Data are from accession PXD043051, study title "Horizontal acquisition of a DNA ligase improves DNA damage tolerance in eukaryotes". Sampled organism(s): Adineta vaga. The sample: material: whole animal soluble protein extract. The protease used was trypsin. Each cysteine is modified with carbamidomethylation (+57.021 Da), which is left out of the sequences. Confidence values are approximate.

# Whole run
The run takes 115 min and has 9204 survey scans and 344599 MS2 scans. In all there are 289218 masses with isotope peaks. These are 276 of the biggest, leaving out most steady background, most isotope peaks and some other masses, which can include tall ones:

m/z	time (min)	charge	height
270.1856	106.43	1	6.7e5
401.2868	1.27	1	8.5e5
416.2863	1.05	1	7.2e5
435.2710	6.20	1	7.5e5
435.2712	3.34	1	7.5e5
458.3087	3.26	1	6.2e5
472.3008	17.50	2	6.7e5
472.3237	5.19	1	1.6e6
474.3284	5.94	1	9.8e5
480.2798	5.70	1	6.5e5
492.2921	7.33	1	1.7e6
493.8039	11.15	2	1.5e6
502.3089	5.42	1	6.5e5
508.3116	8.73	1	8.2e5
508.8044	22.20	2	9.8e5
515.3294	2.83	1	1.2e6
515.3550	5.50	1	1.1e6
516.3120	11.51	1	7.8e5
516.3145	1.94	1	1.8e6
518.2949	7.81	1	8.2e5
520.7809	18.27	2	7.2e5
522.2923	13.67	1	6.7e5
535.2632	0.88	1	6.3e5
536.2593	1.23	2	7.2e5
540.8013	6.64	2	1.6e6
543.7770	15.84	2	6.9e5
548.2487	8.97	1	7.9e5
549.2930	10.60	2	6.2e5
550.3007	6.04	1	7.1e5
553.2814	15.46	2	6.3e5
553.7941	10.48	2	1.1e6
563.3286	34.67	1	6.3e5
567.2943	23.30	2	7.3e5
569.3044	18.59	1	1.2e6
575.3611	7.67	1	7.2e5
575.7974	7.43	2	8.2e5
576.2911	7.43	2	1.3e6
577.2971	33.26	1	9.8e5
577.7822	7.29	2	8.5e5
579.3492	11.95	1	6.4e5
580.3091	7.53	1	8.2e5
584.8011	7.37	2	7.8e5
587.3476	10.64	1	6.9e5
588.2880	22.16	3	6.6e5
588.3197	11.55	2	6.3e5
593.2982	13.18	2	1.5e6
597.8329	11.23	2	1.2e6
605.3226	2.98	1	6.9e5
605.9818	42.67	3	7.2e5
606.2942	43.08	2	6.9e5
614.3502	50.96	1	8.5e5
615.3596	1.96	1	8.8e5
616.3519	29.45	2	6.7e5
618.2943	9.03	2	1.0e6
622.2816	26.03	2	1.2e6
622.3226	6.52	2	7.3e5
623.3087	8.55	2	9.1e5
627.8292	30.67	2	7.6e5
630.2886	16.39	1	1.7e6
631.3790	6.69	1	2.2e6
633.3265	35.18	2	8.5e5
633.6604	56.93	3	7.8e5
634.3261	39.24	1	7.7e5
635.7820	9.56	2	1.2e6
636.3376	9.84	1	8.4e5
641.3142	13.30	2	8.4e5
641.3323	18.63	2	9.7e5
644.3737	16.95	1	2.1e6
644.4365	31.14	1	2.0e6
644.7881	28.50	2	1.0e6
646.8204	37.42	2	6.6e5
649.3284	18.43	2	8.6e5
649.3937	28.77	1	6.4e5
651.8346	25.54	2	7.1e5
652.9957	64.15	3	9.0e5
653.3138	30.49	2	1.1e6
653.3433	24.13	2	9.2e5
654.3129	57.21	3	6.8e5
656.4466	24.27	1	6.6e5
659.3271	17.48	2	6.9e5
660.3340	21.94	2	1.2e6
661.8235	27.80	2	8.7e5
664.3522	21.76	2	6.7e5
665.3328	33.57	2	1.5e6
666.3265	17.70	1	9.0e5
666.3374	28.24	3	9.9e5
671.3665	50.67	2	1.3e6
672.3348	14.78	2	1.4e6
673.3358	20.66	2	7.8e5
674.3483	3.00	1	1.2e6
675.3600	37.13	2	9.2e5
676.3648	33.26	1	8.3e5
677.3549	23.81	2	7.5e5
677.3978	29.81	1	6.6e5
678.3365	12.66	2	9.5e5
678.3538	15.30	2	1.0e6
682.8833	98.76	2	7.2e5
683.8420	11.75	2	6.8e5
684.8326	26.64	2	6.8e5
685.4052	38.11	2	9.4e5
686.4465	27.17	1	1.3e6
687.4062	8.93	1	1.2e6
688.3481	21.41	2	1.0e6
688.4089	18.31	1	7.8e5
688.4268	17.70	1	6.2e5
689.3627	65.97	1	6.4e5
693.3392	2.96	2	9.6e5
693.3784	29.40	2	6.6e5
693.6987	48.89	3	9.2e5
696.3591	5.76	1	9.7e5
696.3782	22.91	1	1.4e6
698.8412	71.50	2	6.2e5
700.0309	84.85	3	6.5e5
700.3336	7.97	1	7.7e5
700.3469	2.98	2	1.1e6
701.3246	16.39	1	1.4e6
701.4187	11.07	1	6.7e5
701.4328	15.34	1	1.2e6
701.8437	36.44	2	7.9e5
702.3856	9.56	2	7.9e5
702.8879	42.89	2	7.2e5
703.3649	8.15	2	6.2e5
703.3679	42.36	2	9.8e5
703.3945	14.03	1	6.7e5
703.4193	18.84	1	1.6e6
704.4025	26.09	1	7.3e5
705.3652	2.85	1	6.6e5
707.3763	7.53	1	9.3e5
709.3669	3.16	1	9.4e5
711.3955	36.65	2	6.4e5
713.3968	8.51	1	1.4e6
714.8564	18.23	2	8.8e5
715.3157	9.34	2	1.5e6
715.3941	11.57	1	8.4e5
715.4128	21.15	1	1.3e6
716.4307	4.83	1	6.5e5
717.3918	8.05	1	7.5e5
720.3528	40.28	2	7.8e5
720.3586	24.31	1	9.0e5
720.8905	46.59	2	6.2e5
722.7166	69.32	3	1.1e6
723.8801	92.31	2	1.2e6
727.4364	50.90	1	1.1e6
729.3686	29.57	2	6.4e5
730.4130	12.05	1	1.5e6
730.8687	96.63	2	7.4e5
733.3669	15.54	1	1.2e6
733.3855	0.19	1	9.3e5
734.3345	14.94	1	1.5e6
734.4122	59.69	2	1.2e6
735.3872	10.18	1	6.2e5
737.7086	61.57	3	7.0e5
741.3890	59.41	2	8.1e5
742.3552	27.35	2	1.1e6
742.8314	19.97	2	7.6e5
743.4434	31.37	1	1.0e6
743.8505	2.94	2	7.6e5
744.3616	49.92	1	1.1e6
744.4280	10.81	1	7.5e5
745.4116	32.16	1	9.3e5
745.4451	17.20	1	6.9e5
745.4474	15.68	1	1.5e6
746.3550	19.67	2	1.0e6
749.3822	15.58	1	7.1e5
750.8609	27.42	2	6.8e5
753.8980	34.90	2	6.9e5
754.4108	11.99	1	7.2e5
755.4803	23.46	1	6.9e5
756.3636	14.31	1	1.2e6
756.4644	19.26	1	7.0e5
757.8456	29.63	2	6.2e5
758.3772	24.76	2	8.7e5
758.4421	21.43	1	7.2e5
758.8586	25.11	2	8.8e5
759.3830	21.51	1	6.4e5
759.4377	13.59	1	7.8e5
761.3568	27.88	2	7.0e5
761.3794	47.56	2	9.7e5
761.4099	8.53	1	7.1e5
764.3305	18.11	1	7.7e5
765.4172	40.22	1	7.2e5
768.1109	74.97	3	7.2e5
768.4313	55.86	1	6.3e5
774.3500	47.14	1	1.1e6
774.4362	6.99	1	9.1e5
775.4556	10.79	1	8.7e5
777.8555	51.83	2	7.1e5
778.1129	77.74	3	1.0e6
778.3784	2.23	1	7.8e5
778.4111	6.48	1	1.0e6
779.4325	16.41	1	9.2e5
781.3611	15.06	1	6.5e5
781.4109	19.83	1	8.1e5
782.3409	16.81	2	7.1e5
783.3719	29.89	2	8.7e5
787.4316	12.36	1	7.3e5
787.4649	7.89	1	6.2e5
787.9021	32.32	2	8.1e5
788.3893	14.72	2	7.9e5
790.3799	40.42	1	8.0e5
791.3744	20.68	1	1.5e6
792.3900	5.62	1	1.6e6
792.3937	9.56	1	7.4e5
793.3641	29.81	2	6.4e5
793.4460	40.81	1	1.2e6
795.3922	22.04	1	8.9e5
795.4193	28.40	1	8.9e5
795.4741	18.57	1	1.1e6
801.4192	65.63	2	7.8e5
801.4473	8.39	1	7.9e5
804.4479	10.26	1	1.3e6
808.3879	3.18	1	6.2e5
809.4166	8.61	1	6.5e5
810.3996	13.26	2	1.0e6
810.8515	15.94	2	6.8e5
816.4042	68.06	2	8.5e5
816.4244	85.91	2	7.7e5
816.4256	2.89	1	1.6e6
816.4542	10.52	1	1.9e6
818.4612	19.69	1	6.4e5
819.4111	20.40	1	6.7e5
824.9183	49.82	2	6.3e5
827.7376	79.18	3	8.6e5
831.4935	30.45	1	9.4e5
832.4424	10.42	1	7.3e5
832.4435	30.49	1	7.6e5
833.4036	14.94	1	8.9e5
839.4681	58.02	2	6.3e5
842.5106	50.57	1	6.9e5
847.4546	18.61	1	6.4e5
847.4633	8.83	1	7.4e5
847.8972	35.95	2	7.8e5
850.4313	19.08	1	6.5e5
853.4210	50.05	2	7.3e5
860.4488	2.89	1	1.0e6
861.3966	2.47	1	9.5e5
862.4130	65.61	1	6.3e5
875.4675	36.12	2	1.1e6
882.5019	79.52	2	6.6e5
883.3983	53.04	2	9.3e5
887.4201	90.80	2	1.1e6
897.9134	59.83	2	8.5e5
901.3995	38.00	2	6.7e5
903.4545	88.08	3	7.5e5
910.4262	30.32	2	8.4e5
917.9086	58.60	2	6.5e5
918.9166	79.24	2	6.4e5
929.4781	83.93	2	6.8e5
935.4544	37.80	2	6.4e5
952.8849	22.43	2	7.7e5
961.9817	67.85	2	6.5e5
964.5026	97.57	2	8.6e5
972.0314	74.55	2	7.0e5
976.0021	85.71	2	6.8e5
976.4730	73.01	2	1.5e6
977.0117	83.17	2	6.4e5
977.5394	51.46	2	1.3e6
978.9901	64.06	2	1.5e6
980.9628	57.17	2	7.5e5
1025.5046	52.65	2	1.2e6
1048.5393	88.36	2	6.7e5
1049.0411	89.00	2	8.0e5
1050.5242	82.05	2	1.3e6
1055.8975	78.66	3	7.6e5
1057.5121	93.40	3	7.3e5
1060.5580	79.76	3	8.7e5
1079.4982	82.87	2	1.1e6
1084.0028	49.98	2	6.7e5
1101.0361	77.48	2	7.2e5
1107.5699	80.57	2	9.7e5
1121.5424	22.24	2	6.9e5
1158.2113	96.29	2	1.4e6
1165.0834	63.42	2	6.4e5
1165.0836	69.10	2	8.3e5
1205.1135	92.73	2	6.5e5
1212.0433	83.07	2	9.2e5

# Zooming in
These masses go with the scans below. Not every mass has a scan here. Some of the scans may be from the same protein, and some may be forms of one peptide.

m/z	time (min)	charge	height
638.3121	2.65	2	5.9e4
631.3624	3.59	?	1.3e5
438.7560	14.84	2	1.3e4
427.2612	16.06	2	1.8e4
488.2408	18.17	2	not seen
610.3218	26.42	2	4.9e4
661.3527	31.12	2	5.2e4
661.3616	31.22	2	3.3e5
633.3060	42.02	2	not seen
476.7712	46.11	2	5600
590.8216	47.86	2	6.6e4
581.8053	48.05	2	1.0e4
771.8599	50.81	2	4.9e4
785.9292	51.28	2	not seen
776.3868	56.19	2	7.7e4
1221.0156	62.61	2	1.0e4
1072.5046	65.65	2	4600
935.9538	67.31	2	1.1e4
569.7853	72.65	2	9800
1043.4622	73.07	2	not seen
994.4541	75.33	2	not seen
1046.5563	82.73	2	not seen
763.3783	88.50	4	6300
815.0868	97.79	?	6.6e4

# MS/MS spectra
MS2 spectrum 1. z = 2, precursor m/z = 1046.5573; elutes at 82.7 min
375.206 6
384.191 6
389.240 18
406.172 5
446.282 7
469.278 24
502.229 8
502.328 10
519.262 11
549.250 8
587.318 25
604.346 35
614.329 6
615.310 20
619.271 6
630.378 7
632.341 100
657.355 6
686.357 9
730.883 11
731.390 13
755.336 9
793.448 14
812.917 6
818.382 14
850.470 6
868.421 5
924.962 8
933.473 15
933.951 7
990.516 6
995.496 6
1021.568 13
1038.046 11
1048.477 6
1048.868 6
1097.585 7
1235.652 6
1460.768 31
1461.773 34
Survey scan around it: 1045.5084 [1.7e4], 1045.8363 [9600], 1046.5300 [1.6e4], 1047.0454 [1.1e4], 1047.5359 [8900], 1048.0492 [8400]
Best match: LLQNYPQDIDVYQILEK
Match probability: 99%
Protein: a variant or close relative of TBC1 domain family member 13 (EDS130_LOCUS13934, A0A814FJI6, Adineta ricciae)
Assigned peaks: y3 (389.240), internal QNY (406.172), b4 (469.278), y4 (502.328), a5 (604.346), b5-H2O (614.329), b5-NH3 (615.310), y5 (630.378), b5 (632.341), y12^2+ (730.883), y12^2+ 13C (731.390), y6 (793.448), y15-NH3^2+ (924.962), y15^2+ (933.473), y8-NH3 (990.516), parent-NH3^2+ (1038.046), y10 (1235.652), y12 (1460.768), y12 13C (1461.773)

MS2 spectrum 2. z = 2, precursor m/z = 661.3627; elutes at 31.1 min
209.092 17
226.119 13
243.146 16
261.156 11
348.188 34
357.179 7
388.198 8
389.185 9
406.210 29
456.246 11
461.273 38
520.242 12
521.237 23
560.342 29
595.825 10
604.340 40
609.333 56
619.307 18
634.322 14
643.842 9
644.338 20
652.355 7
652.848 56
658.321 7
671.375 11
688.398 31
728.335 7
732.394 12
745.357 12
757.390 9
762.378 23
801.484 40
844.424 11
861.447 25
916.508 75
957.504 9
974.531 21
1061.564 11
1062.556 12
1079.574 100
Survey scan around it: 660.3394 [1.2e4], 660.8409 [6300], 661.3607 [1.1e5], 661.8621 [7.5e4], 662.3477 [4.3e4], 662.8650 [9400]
Best match: NKYDLQVLSNK
Match probability: 99%
Protein: Uncharacterized protein (EDS130_LOCUS35741, A0A815KHA1, Adineta ricciae)
Assigned peaks: b2-NH3 (226.119), b2 (243.146), y2 (261.156), y3 (348.188), internal DLQ (357.179), b3-H2O (388.198), b3-NH3 (389.185), b3 (406.210), internal DLQV (456.246), y4 (461.273), internal YDLQ (520.242), b4 (521.237), y5 (560.342), y10-NH3^2+ (595.825), y10^2+ (604.340), b5 (634.322), parent-H2O^2+ (652.355), parent-NH3^2+ (652.848), y6-NH3 (671.375), y6 (688.398), b6-NH3 (745.357), b6 (762.378), y7 (801.484), b7-NH3 (844.424), b7 (861.447), y8 (916.508), b8-NH3 (957.504), b8 (974.531), b9 (1061.564), y9-NH3 (1062.556), y9 (1079.574)

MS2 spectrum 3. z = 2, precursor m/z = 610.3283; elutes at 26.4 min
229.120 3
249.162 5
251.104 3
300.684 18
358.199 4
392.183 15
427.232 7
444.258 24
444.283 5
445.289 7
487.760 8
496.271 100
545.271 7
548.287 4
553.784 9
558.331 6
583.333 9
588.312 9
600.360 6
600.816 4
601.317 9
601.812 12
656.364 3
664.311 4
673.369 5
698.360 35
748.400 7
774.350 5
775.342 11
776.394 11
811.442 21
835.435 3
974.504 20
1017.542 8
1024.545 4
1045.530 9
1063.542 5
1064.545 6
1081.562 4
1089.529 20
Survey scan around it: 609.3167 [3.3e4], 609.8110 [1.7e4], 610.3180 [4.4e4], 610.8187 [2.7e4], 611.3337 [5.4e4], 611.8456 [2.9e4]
Best match: IDYLDRPTAR
Match probability: 99%
Protein: RNA-binding protein 15B (EDS130_LOCUS19906, A0A814NVY9, Adineta ricciae)
Assigned peaks: b2 (229.120), y5^2+ (300.684), y6^2+ (358.199), b3 (392.183), y4-NH3 (427.232), y4 (444.258), b8^2+ (487.760), y8^2+ (496.271), y9-NH3^2+ (545.271), internal YLDR (548.287), y9^2+ (553.784), y5-NH3 (583.333), y5 (600.360), parent-H2O^2+ (601.317), parent-NH3^2+ (601.812), y6-NH3 (698.360), a6 (748.400), b6 (776.394), y7-NH3 (811.442), b8 (974.504), a9 (1017.542), b9 (1045.530), y9-NH3 (1089.529)

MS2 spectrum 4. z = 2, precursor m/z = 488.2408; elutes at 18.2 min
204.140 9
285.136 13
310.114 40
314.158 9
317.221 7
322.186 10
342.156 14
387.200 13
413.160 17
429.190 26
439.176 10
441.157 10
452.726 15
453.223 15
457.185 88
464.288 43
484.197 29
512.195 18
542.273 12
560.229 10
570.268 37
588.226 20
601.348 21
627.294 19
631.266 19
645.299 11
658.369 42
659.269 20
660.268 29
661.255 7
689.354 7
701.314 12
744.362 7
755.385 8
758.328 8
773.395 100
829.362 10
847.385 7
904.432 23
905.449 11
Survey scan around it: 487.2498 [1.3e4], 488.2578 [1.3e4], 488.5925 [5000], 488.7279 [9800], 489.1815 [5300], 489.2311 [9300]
Best match: AMDGHFIGK
Match probability: 99%
Protein: RNA-binding protein 15B (EDS130_LOCUS19906, A0A814NVY9, Adineta ricciae)
Assigned peaks: internal DGH (310.114), y3 (317.221), internal GHF (342.156), y7^2+ (387.200), internal MDGH (441.157), y8^2+ (452.726), internal DGHF (457.185), y4 (464.288), a5 (484.197), b5 (512.195), y5 (601.348), a6 (631.266), y6 (658.369), b6 (659.269), y7-H2O (755.385), y7 (773.395), b8 (829.362), y8 (904.432)

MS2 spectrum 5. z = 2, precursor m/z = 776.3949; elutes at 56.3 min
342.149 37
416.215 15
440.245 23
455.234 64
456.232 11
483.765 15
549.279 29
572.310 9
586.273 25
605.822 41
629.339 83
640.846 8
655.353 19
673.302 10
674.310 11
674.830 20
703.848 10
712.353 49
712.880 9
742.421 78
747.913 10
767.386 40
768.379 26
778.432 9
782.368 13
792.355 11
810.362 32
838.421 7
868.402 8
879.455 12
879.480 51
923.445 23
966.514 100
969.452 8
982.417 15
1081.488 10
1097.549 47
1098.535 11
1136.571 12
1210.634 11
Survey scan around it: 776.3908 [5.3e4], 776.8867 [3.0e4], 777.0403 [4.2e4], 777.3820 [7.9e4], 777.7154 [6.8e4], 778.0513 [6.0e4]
Best match: no confident match

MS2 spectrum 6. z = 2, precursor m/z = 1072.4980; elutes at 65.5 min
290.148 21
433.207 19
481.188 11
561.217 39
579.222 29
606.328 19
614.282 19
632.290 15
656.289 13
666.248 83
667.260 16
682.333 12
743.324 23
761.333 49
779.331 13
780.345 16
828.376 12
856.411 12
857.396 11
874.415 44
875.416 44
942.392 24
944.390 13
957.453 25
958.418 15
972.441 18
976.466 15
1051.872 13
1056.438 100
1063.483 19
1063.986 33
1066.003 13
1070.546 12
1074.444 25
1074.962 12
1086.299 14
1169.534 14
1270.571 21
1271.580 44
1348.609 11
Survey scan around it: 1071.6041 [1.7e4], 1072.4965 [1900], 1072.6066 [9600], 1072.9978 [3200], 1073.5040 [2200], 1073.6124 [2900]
Best match: SISSNE[+14.0157]EITINYLSECDR
Match probability: 85%
Protein: TBC1 domain family member 13 (EDS130_LOCUS13934, A0A814FJI6, Adineta ricciae)
Assigned peaks: y2 (290.148), y4-H2O (561.217), y4 (579.222), b6-H2O (614.282), b6 (632.290), y5 (666.248), b7-H2O (743.324), b7 (761.333), y6 (779.331), y13^2+ (828.376), b8-H2O (856.411), b8-NH3 (857.396), b8 (874.415), b8 13C (875.416), y7 (942.392), b9-H2O (957.453), b9-NH3 (958.418), y16^2+ (972.441), y8 (1056.438), parent-H2O^2+ (1063.483), parent-NH3^2+ (1063.986), b10-H2O (1070.546), y9 (1169.534), y10 (1270.571), b12-NH3 (1348.609)

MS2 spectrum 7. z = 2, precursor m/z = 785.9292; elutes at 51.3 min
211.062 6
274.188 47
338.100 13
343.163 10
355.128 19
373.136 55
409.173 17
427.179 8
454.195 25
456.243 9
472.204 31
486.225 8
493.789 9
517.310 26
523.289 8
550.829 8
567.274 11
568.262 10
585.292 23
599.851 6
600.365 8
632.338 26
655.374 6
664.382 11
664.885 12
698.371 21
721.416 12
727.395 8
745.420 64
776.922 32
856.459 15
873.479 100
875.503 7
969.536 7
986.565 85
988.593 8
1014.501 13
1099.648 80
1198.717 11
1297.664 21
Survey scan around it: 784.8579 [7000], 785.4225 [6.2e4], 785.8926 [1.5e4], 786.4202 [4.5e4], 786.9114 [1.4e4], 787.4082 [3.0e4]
Best match: ENEVLLQIDKDVR
Match probability: 99%
Protein: TBC1 domain family member 13 (EDS130_LOCUS13934, A0A814FJI6, Adineta ricciae)
Assigned peaks: y2 (274.188), internal NEV (343.163), b3-H2O (355.128), b3 (373.136), b4-H2O (454.195), internal NEVL (456.243), b4 (472.204), y8^2+ (493.789), y4 (517.310), b5-H2O (567.274), b5-NH3 (568.262), b5 (585.292), y5 (632.338), y11-H2O^2+ (655.374), y11^2+ (664.382), y11^2+ 13C (664.885), b6 (698.371), y6 (745.420), parent-H2O^2+ (776.922), y7-NH3 (856.459), y7 (873.479), y8-NH3 (969.536), y8 (986.565), y9 (1099.648), y10 (1198.717), b11 (1297.664)

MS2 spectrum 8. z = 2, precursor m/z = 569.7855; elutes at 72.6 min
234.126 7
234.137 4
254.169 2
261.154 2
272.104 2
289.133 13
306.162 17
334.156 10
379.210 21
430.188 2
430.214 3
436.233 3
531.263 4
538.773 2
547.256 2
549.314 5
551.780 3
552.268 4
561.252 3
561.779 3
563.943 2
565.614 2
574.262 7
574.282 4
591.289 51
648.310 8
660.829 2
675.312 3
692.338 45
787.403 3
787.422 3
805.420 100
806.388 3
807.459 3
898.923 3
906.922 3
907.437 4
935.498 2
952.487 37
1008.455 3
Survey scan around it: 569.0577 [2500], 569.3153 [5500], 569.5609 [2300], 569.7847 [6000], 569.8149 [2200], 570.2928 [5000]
Best match: WFLTPDGFR
Match probability: 99%
Protein: TBC1 domain family member 13 (EDS130_LOCUS13934, A0A814FJI6, Adineta ricciae)
Assigned peaks: a2 (306.162), b2 (334.156), y3 (379.210), y5-NH3 (574.262), y5 (591.289), y6-NH3 (675.312), y6 (692.338), y7-H2O (787.403), y7 (805.420), y8 (952.487)

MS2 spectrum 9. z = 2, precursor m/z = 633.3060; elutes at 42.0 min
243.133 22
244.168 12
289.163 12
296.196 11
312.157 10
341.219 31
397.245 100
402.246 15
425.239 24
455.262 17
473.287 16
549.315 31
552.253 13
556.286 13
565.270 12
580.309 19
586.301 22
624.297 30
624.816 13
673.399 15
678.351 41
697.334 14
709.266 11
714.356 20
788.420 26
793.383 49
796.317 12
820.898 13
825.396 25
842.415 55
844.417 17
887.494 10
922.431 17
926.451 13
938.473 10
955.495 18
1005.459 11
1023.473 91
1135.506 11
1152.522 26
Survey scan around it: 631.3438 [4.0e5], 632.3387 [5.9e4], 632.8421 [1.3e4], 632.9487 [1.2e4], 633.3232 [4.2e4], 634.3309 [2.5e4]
Best match: LETDEEFLNR
Match probability: 95%
Not ruled out: LETEDEFLNR 5%
The order of two neighbouring residues is in doubt.
Protein: mRNA export factor GLE1 (QVE165_LOCUS9110, A0A813Z6T6, Adineta steineri)
Assigned peaks, assuming the first: b2 (243.133), y2 (289.163), y3 (402.246), y4 (549.315), parent-H2O^2+ (624.297), y5 (678.351), y7 (922.431), y8-H2O (1005.459), y8 (1023.473), y9-NH3 (1135.506), y9 (1152.522)

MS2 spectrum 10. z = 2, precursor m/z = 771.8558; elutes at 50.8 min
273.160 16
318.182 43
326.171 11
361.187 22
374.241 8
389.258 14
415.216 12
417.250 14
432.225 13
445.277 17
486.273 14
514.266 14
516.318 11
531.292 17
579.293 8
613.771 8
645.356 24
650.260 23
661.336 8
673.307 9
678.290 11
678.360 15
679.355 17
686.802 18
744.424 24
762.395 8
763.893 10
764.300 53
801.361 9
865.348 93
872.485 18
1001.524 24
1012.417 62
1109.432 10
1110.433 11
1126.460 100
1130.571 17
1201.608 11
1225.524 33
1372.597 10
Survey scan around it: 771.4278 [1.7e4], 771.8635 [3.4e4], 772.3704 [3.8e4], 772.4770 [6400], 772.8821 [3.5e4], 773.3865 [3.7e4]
Best match: VAFVNFTNCEDAR
Match probability: 99%
Protein: RNA-binding protein 15B (EDS130_LOCUS19906, A0A814NVY9, Adineta ricciae)
Assigned peaks: b3 (318.182), y3 (361.187), a4 (389.258), b4 (417.250), internal AFVN (432.225), b5-NH3 (514.266), b5 (531.292), y5 (650.260), b6-NH3 (661.336), y11-NH3^2+ (678.290), b6 (678.360), y11^2+ (686.802), y6 (764.300), y7 (865.348), y8 (1012.417), y9-NH3 (1109.432), y9-NH3 13C (1110.433), y9 (1126.460), y10 (1225.524), y11 (1372.597)

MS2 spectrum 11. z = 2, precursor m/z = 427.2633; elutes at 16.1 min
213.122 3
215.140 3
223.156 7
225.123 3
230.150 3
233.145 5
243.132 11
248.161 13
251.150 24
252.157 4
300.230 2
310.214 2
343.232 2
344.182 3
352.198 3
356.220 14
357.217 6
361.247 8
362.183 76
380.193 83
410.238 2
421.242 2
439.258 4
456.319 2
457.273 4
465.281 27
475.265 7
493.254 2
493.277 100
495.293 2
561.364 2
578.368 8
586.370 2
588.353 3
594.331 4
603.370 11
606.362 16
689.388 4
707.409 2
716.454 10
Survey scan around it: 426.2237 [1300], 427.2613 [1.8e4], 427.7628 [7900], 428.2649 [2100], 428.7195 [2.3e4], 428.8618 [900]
Best match: HIEILTK
Match probability: 75%
Not ruled out: HLELLTK 20%
Mass alone cannot separate the I and L versions.
Protein: Vacuolar protein sorting-associated protein 13 (EDS130_LOCUS12074, A0A814CVL6, Adineta ricciae)
Assigned peaks, assuming the first: internal LT (215.140), a2 (223.156), internal IE-H2O (225.123), y2-H2O (230.150), internal IE (243.132), y2 (248.161), b2 (251.150), y3-H2O (343.232), a3 (352.198), internal IEI (356.220), y3 (361.247), b3-H2O (362.183), b3 (380.193), y4-H2O (456.319), a4 (465.281), b4-H2O (475.265), b4 (493.277), a5 (578.368), b5-H2O (588.353), y5 (603.370), b5 (606.362), b6 (707.409), y6 (716.454)

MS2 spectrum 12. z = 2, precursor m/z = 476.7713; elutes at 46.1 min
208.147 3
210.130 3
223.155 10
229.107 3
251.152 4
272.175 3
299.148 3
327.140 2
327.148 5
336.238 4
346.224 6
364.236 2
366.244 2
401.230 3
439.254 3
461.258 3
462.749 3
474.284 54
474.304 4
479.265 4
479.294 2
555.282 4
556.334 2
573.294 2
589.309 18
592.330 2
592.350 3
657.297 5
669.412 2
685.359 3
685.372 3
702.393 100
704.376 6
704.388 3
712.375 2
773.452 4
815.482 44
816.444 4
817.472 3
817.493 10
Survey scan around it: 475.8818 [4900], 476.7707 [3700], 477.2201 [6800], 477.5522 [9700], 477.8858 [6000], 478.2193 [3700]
Best match: HIIDLWR
Match probability: 99%
Protein: a variant or close relative of TBC1 domain family member 13 (EDS130_LOCUS13934, A0A814FJI6, Adineta ricciae)
Assigned peaks: a2 (223.155), b2 (251.152), a3 (336.238), b3-H2O (346.224), b3 (364.236), b4-H2O (461.258), y3 (474.284), b4 (479.265), y4 (589.309), b5 (592.350), y5-NH3 (685.372), y5 (702.393), y6 (815.482)

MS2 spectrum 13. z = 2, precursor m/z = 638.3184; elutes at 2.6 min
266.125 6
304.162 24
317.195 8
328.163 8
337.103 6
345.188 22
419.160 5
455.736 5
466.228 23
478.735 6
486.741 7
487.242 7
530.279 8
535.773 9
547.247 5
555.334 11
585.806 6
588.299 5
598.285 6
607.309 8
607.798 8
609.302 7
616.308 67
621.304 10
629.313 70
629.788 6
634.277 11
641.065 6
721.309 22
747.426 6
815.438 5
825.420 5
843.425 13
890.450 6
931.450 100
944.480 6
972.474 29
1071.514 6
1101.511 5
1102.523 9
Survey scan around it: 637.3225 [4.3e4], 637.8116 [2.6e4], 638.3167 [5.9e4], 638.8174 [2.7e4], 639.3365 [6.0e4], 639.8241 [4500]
Best match: GDIRISSNEER
Match probability: 99%
Protein: mRNA export factor GLE1 (QVE165_LOCUS9110, A0A813Z6T6, Adineta steineri)
Assigned peaks: y2 (304.162), b9^2+ (486.741), y8-NH3^2+ (487.242), y4 (547.247), parent-H2O^2+ (629.313), y5 (634.277), y6 (721.309), a8 (815.438), b8-H2O (825.420), b8 (843.425), a9 (944.480), b9 (972.474), b10 (1101.511)

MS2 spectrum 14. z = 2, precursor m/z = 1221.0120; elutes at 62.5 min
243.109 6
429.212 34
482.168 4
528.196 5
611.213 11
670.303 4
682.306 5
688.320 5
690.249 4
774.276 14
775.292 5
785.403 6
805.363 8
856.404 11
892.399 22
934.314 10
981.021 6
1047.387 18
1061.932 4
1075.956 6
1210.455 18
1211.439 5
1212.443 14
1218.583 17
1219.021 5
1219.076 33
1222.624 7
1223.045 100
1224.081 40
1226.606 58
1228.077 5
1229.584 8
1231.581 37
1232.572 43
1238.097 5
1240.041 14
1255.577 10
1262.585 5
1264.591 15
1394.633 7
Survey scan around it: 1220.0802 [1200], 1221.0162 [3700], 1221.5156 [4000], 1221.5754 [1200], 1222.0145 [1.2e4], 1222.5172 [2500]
Best match: YSACEYCLYPLESCEQNVR
Match probability: 90%
Protein: TBC1 domain family member 13 (EDS130_LOCUS13934, A0A814FJI6, Adineta ricciae)
Assigned peaks: b4 (482.168), b5 (611.213), b6 (774.276), y6 (805.363), y7 (892.399), b7 (934.314), b8 (1047.387), b9 (1210.455), y10 (1231.581), y11 (1394.633)

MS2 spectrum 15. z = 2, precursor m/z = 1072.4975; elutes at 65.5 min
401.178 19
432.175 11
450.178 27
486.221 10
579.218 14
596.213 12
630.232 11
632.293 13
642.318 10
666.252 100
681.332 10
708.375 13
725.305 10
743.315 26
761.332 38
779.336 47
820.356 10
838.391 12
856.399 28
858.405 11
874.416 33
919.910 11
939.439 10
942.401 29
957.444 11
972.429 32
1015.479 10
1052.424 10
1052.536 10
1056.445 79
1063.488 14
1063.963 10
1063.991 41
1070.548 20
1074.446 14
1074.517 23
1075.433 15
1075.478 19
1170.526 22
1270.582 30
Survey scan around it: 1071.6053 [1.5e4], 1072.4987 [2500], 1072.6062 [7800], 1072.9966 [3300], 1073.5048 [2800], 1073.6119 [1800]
The same precursor as scan 6 and at about the same time. Shared peaks include scan 6's b8, y4, y5, y6, y7, y8, y10 and y16^2+.
Best match: SISSNE[+14.0157]EITINYLSECDR
Match probability: 55%
Not ruled out: SISSNEE[+14.0157]ITINYLSECDR 5%
The doubt is over which residue is modified.
Protein: TBC1 domain family member 13 (EDS130_LOCUS13934, A0A814FJI6, Adineta ricciae), if the peptide is right
Assigned peaks, assuming the first: internal SSNE[+14.0157] (432.175), y3 (450.178), y4 (579.218), b6 (632.293), y5 (666.252), b7-H2O (743.315), b7 (761.332), y6 (779.336), b8-H2O (856.399), b8 (874.416), y15-H2O^2+ (919.910), y7 (942.401), b9-H2O (957.444), y16^2+ (972.429), y8 (1056.445), parent-H2O^2+ (1063.488), parent-NH3^2+ (1063.991), b10-H2O (1070.548), y10 (1270.582)

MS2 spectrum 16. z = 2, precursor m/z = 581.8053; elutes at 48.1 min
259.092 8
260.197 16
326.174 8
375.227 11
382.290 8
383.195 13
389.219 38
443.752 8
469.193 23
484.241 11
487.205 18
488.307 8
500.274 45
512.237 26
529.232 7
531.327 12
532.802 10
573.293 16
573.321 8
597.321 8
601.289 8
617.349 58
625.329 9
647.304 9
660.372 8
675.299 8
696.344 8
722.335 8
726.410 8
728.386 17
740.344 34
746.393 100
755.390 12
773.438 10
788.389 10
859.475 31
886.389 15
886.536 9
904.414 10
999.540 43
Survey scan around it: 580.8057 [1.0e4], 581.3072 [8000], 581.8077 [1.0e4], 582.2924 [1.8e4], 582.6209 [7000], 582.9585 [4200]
Best match: YGT[-18.0106]IEEIDLK
Match probability: 90%
Protein: RNA-binding protein 15B (EDS130_LOCUS19906, A0A814NVY9, Adineta ricciae)
Assigned peaks: internal EE (259.092), y2 (260.197), internal T[-18.0106]IE (326.174), y3 (375.227), internal GT[-18.0106]IE (383.195), internal EEID (487.205), y4 (488.307), y9^2+ (500.274), parent-NH3^2+ (573.293), y5 (617.349), a6 (647.304), b6 (675.299), y6-H2O (728.386), y6 (746.393), b7 (788.389), y7 (859.475), y9 (999.540)

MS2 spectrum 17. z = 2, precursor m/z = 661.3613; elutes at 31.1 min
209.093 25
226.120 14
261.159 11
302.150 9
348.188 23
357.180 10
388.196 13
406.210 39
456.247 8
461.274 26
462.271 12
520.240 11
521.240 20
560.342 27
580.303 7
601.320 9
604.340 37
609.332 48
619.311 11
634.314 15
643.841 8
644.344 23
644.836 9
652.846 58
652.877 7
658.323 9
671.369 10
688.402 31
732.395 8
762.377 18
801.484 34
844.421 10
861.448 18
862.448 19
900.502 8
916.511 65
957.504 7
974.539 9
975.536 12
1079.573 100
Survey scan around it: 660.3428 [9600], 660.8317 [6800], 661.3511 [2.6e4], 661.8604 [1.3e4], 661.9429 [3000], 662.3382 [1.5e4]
The same precursor as scan 2 and at about the same time. The peaks in common include that scan's y3, y4, y5, y6, y7, y8, y9 and y10^2+.
Best match: NKYDLQVLSNK
Match probability: 99%
Protein: Uncharacterized protein (EDS130_LOCUS35741, A0A815KHA1, Adineta ricciae)
Assigned peaks: b2-NH3 (226.120), y2 (261.159), y3 (348.188), internal DLQ (357.180), b3-H2O (388.196), b3 (406.210), internal DLQV (456.247), y4 (461.274), internal YDLQ (520.240), b4 (521.240), y5 (560.342), y10^2+ (604.340), b5 (634.314), parent-NH3^2+ (652.846), y6-NH3 (671.369), y6 (688.402), b6 (762.377), y7 (801.484), b7-NH3 (844.421), b7 (861.448), b7 13C (862.448), y8 (916.511), b8-NH3 (957.504), b8 (974.539), y9 (1079.573)

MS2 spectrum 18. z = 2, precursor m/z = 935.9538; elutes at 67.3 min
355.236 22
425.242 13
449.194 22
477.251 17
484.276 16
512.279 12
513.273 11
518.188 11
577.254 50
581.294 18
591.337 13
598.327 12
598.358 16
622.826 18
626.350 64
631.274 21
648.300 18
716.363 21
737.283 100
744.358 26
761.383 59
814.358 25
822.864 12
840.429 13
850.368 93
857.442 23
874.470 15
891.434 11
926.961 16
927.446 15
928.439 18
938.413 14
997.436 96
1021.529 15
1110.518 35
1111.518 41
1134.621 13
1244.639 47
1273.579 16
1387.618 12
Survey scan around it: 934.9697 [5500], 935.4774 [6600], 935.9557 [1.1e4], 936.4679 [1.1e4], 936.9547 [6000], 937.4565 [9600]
Best match: LLQENYLFLCQCNR
Match probability: 99%
Protein: a variant or close relative of TBC1 domain family member 13 (EDS130_LOCUS13934, A0A814FJI6, Adineta ricciae)
Assigned peaks: b3 (355.236), y3 (449.194), b4 (484.276), y4 (577.254), b5-NH3 (581.294), b5 (598.327), y5 (737.283), b6-NH3 (744.358), b6 (761.383), y12-NH3^2+ (814.358), y12^2+ (822.864), y6 (850.368), b7-NH3 (857.442), b7 (874.470), parent-H2O^2+ (926.961), parent-NH3^2+ (927.446), y7 (997.436), b8 (1021.529), y8 (1110.518), y8 13C (1111.518), b9 (1134.621), y9 (1273.579), y10 (1387.618)

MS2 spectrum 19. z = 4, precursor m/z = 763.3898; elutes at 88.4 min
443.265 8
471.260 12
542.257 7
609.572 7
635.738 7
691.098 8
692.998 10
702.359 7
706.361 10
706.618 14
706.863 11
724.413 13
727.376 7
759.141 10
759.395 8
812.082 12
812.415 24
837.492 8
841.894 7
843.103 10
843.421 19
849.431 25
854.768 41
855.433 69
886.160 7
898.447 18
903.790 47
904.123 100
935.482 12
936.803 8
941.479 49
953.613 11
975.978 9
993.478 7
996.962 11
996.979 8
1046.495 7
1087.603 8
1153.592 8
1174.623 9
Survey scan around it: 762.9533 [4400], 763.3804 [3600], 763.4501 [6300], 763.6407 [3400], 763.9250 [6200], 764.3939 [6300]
Best match: no confident match

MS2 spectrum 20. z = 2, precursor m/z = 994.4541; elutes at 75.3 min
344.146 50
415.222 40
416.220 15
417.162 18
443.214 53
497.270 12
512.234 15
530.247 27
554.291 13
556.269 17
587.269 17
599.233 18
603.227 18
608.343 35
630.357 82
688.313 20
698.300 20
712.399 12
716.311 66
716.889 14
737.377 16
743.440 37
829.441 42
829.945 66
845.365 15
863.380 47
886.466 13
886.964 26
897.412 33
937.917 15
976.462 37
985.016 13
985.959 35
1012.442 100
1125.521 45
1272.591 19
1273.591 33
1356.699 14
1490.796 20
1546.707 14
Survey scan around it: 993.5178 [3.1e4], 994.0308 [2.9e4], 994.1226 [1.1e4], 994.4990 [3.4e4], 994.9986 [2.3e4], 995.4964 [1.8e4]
Best match: IDDVSGEFIDCEGSGLFK
Match probability: 99%
Protein: TBC1 domain family member 13 (EDS130_LOCUS13934, A0A814FJI6, Adineta ricciae)
Assigned peaks: b3 (344.146), a4 (415.222), internal DDVS (417.162), b4 (443.214), b5-H2O (512.234), b5 (530.247), b6 (587.269), y6 (608.343), a7 (688.313), b7-H2O (698.300), b7 (716.311), y7 (737.377), b8-H2O (845.365), b8 (863.380), y8 (897.412), y17^2+ (937.917), b9 (976.462), y9 (1012.442), y10 (1125.521), y11 (1272.591)

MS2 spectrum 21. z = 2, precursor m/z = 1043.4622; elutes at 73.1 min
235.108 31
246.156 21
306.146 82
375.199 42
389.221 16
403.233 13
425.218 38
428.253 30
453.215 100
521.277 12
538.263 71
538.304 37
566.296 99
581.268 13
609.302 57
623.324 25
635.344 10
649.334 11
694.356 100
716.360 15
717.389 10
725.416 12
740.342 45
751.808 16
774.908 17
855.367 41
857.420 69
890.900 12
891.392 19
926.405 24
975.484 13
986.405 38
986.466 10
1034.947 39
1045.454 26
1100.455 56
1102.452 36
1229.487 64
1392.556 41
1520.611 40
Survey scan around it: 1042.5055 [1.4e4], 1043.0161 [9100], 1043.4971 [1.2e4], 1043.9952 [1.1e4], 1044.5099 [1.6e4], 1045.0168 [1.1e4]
Best match: AYAFIQYENMDMAYEAR
Match probability: 99%
Protein: RNA-binding protein 15B (EDS130_LOCUS19906, A0A814NVY9, Adineta ricciae)
Assigned peaks: b2 (235.108), y2 (246.156), b3 (306.146), y3 (375.199), internal FIQ (389.221), a4 (425.218), b4 (453.215), y4 (538.263), a5 (538.304), b5 (566.296), y5 (609.302), b6 (694.356), y6 (740.342), y12-H2O^2+ (751.808), y7 (855.367), b7 (857.420), y14^2+ (890.900), y15^2+ (926.405), y8 (986.405), b8 (986.466), parent-NH3^2+ (1034.947), y9 (1100.455), y10 (1229.487), y11 (1392.556), y12 (1520.611)

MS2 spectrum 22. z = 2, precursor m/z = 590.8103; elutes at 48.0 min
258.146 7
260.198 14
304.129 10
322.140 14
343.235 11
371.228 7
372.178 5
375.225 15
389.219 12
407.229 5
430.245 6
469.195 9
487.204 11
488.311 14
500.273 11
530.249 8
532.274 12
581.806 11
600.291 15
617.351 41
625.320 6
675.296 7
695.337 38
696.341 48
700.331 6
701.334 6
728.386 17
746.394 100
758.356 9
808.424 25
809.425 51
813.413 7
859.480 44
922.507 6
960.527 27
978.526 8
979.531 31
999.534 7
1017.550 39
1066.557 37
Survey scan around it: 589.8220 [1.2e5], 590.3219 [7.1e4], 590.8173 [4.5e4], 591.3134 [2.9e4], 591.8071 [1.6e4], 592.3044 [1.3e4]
Against scan 16, this peptide measures about 18.01 Da heavier. Recurring here: scan 16's y2, y3, y4, y5, y6 and y7. Moved by the same mass: that scan's y9 to 1017.550.
Best match: YGTIEEIDLK
Match probability: 99%
Protein: RNA-binding protein 15B (EDS130_LOCUS19906, A0A814NVY9, Adineta ricciae)
Assigned peaks: y2 (260.198), b3-H2O (304.129), b3 (322.140), internal IEE (372.178), y3 (375.225), y7^2+ (430.245), internal EEID (487.204), y4 (488.311), y9-H2O^2+ (500.273), parent-H2O^2+ (581.806), y5 (617.351), b6-H2O (675.296), y6-H2O (728.386), y6 (746.394), y7 (859.480), y8 (960.527), y9-H2O (999.534), y9 (1017.550)

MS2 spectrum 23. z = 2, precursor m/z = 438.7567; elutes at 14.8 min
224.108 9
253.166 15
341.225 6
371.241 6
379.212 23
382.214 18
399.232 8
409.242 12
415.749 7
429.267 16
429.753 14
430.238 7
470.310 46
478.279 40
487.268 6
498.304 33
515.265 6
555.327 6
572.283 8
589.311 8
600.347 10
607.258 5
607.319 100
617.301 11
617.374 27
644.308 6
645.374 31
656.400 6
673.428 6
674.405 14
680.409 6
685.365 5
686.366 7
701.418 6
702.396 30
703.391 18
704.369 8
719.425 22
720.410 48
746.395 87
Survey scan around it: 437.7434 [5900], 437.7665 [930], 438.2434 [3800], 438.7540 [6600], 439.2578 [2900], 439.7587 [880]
Best match: LREVFGR
Match probability: 99%
Protein: RNA-binding protein 15B (EDS130_LOCUS19906, A0A814NVY9, Adineta ricciae)
Assigned peaks: b2-NH3 (253.166), a3 (371.241), y3 (379.212), y6^2+ (382.214), b3 (399.232), parent-H2O^2+ (429.753), parent-NH3^2+ (430.238), a4 (470.310), y4 (478.279), b4 (498.304), y5-H2O (589.311), y5 (607.319), a5 (617.374), b5 (645.374), a6 (674.405), b6-NH3 (685.365), b6 (702.396), y6-NH3 (746.395)

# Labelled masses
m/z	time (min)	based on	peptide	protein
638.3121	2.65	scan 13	GDIRISSNEER	mRNA export factor GLE1 (A0A813Z6T6)
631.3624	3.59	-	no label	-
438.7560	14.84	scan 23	LREVFGR	RNA-binding protein 15B (A0A814NVY9)
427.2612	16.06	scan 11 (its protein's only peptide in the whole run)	HIEILTK (I or L uncertain)	Vacuolar protein sorting-associated protein 13 (A0A814CVL6) (rests on one peptide)
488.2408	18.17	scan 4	AMDGHFIGK	RNA-binding protein 15B (A0A814NVY9)
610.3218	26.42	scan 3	IDYLDRPTAR	RNA-binding protein 15B (A0A814NVY9)
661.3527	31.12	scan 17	NKYDLQVLSNK	Uncharacterized protein (A0A815KHA1)
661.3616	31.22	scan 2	NKYDLQVLSNK	Uncharacterized protein (A0A815KHA1)
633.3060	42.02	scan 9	LETDEEFLNR	mRNA export factor GLE1 (A0A813Z6T6)
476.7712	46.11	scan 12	HIIDLWR	a variant or close relative of TBC1 domain family member 13 (A0A814FJI6)
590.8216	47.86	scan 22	YGTIEEIDLK	RNA-binding protein 15B (A0A814NVY9)
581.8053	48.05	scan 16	YGT[-18.0106]IEEIDLK	RNA-binding protein 15B (A0A814NVY9)
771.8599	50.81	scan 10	VAFVNFTNCEDAR	RNA-binding protein 15B (A0A814NVY9)
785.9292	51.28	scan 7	ENEVLLQIDKDVR	TBC1 domain family member 13 (A0A814FJI6)
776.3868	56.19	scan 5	no label	-
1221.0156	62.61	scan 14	YSACEYCLYPLESCEQNVR	TBC1 domain family member 13 (A0A814FJI6)
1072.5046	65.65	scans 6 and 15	SISSNE[+14.0157]EITINYLSECDR	TBC1 domain family member 13 (A0A814FJI6)
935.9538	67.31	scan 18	LLQENYLFLCQCNR	a variant or close relative of TBC1 domain family member 13 (A0A814FJI6)
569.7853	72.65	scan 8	WFLTPDGFR	TBC1 domain family member 13 (A0A814FJI6)
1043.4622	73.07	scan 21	AYAFIQYENMDMAYEAR	RNA-binding protein 15B (A0A814NVY9)
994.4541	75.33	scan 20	IDDVSGEFIDCEGSGLFK	TBC1 domain family member 13 (A0A814FJI6)
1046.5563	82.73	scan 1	LLQNYPQDIDVYQILEK	a variant or close relative of TBC1 domain family member 13 (A0A814FJI6)
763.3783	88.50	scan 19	no label	-
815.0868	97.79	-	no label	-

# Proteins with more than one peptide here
- Scans 1, 6, 7, 8, 12, 14, 18 and 20: 8 peptides of TBC1 domain family member 13 (EDS130_LOCUS13934, A0A814FJI6, Adineta ricciae) or of its close relatives. Scan 15 may belong here too.
- Scans 3, 4, 10, 16, 21, 22 and 23: 6 peptides of RNA-binding protein 15B (EDS130_LOCUS19906, A0A814NVY9, Adineta ricciae). These scans cover residues 95-107, 279-295, 304-320, 322-330 and 432-441 of its 796 residues.
- Scans 9 and 13: 2 peptides of mRNA export factor GLE1 (QVE165_LOCUS9110, A0A813Z6T6, Adineta steineri). These scans cover residues 273-283 and 375-384 of its 485 residues.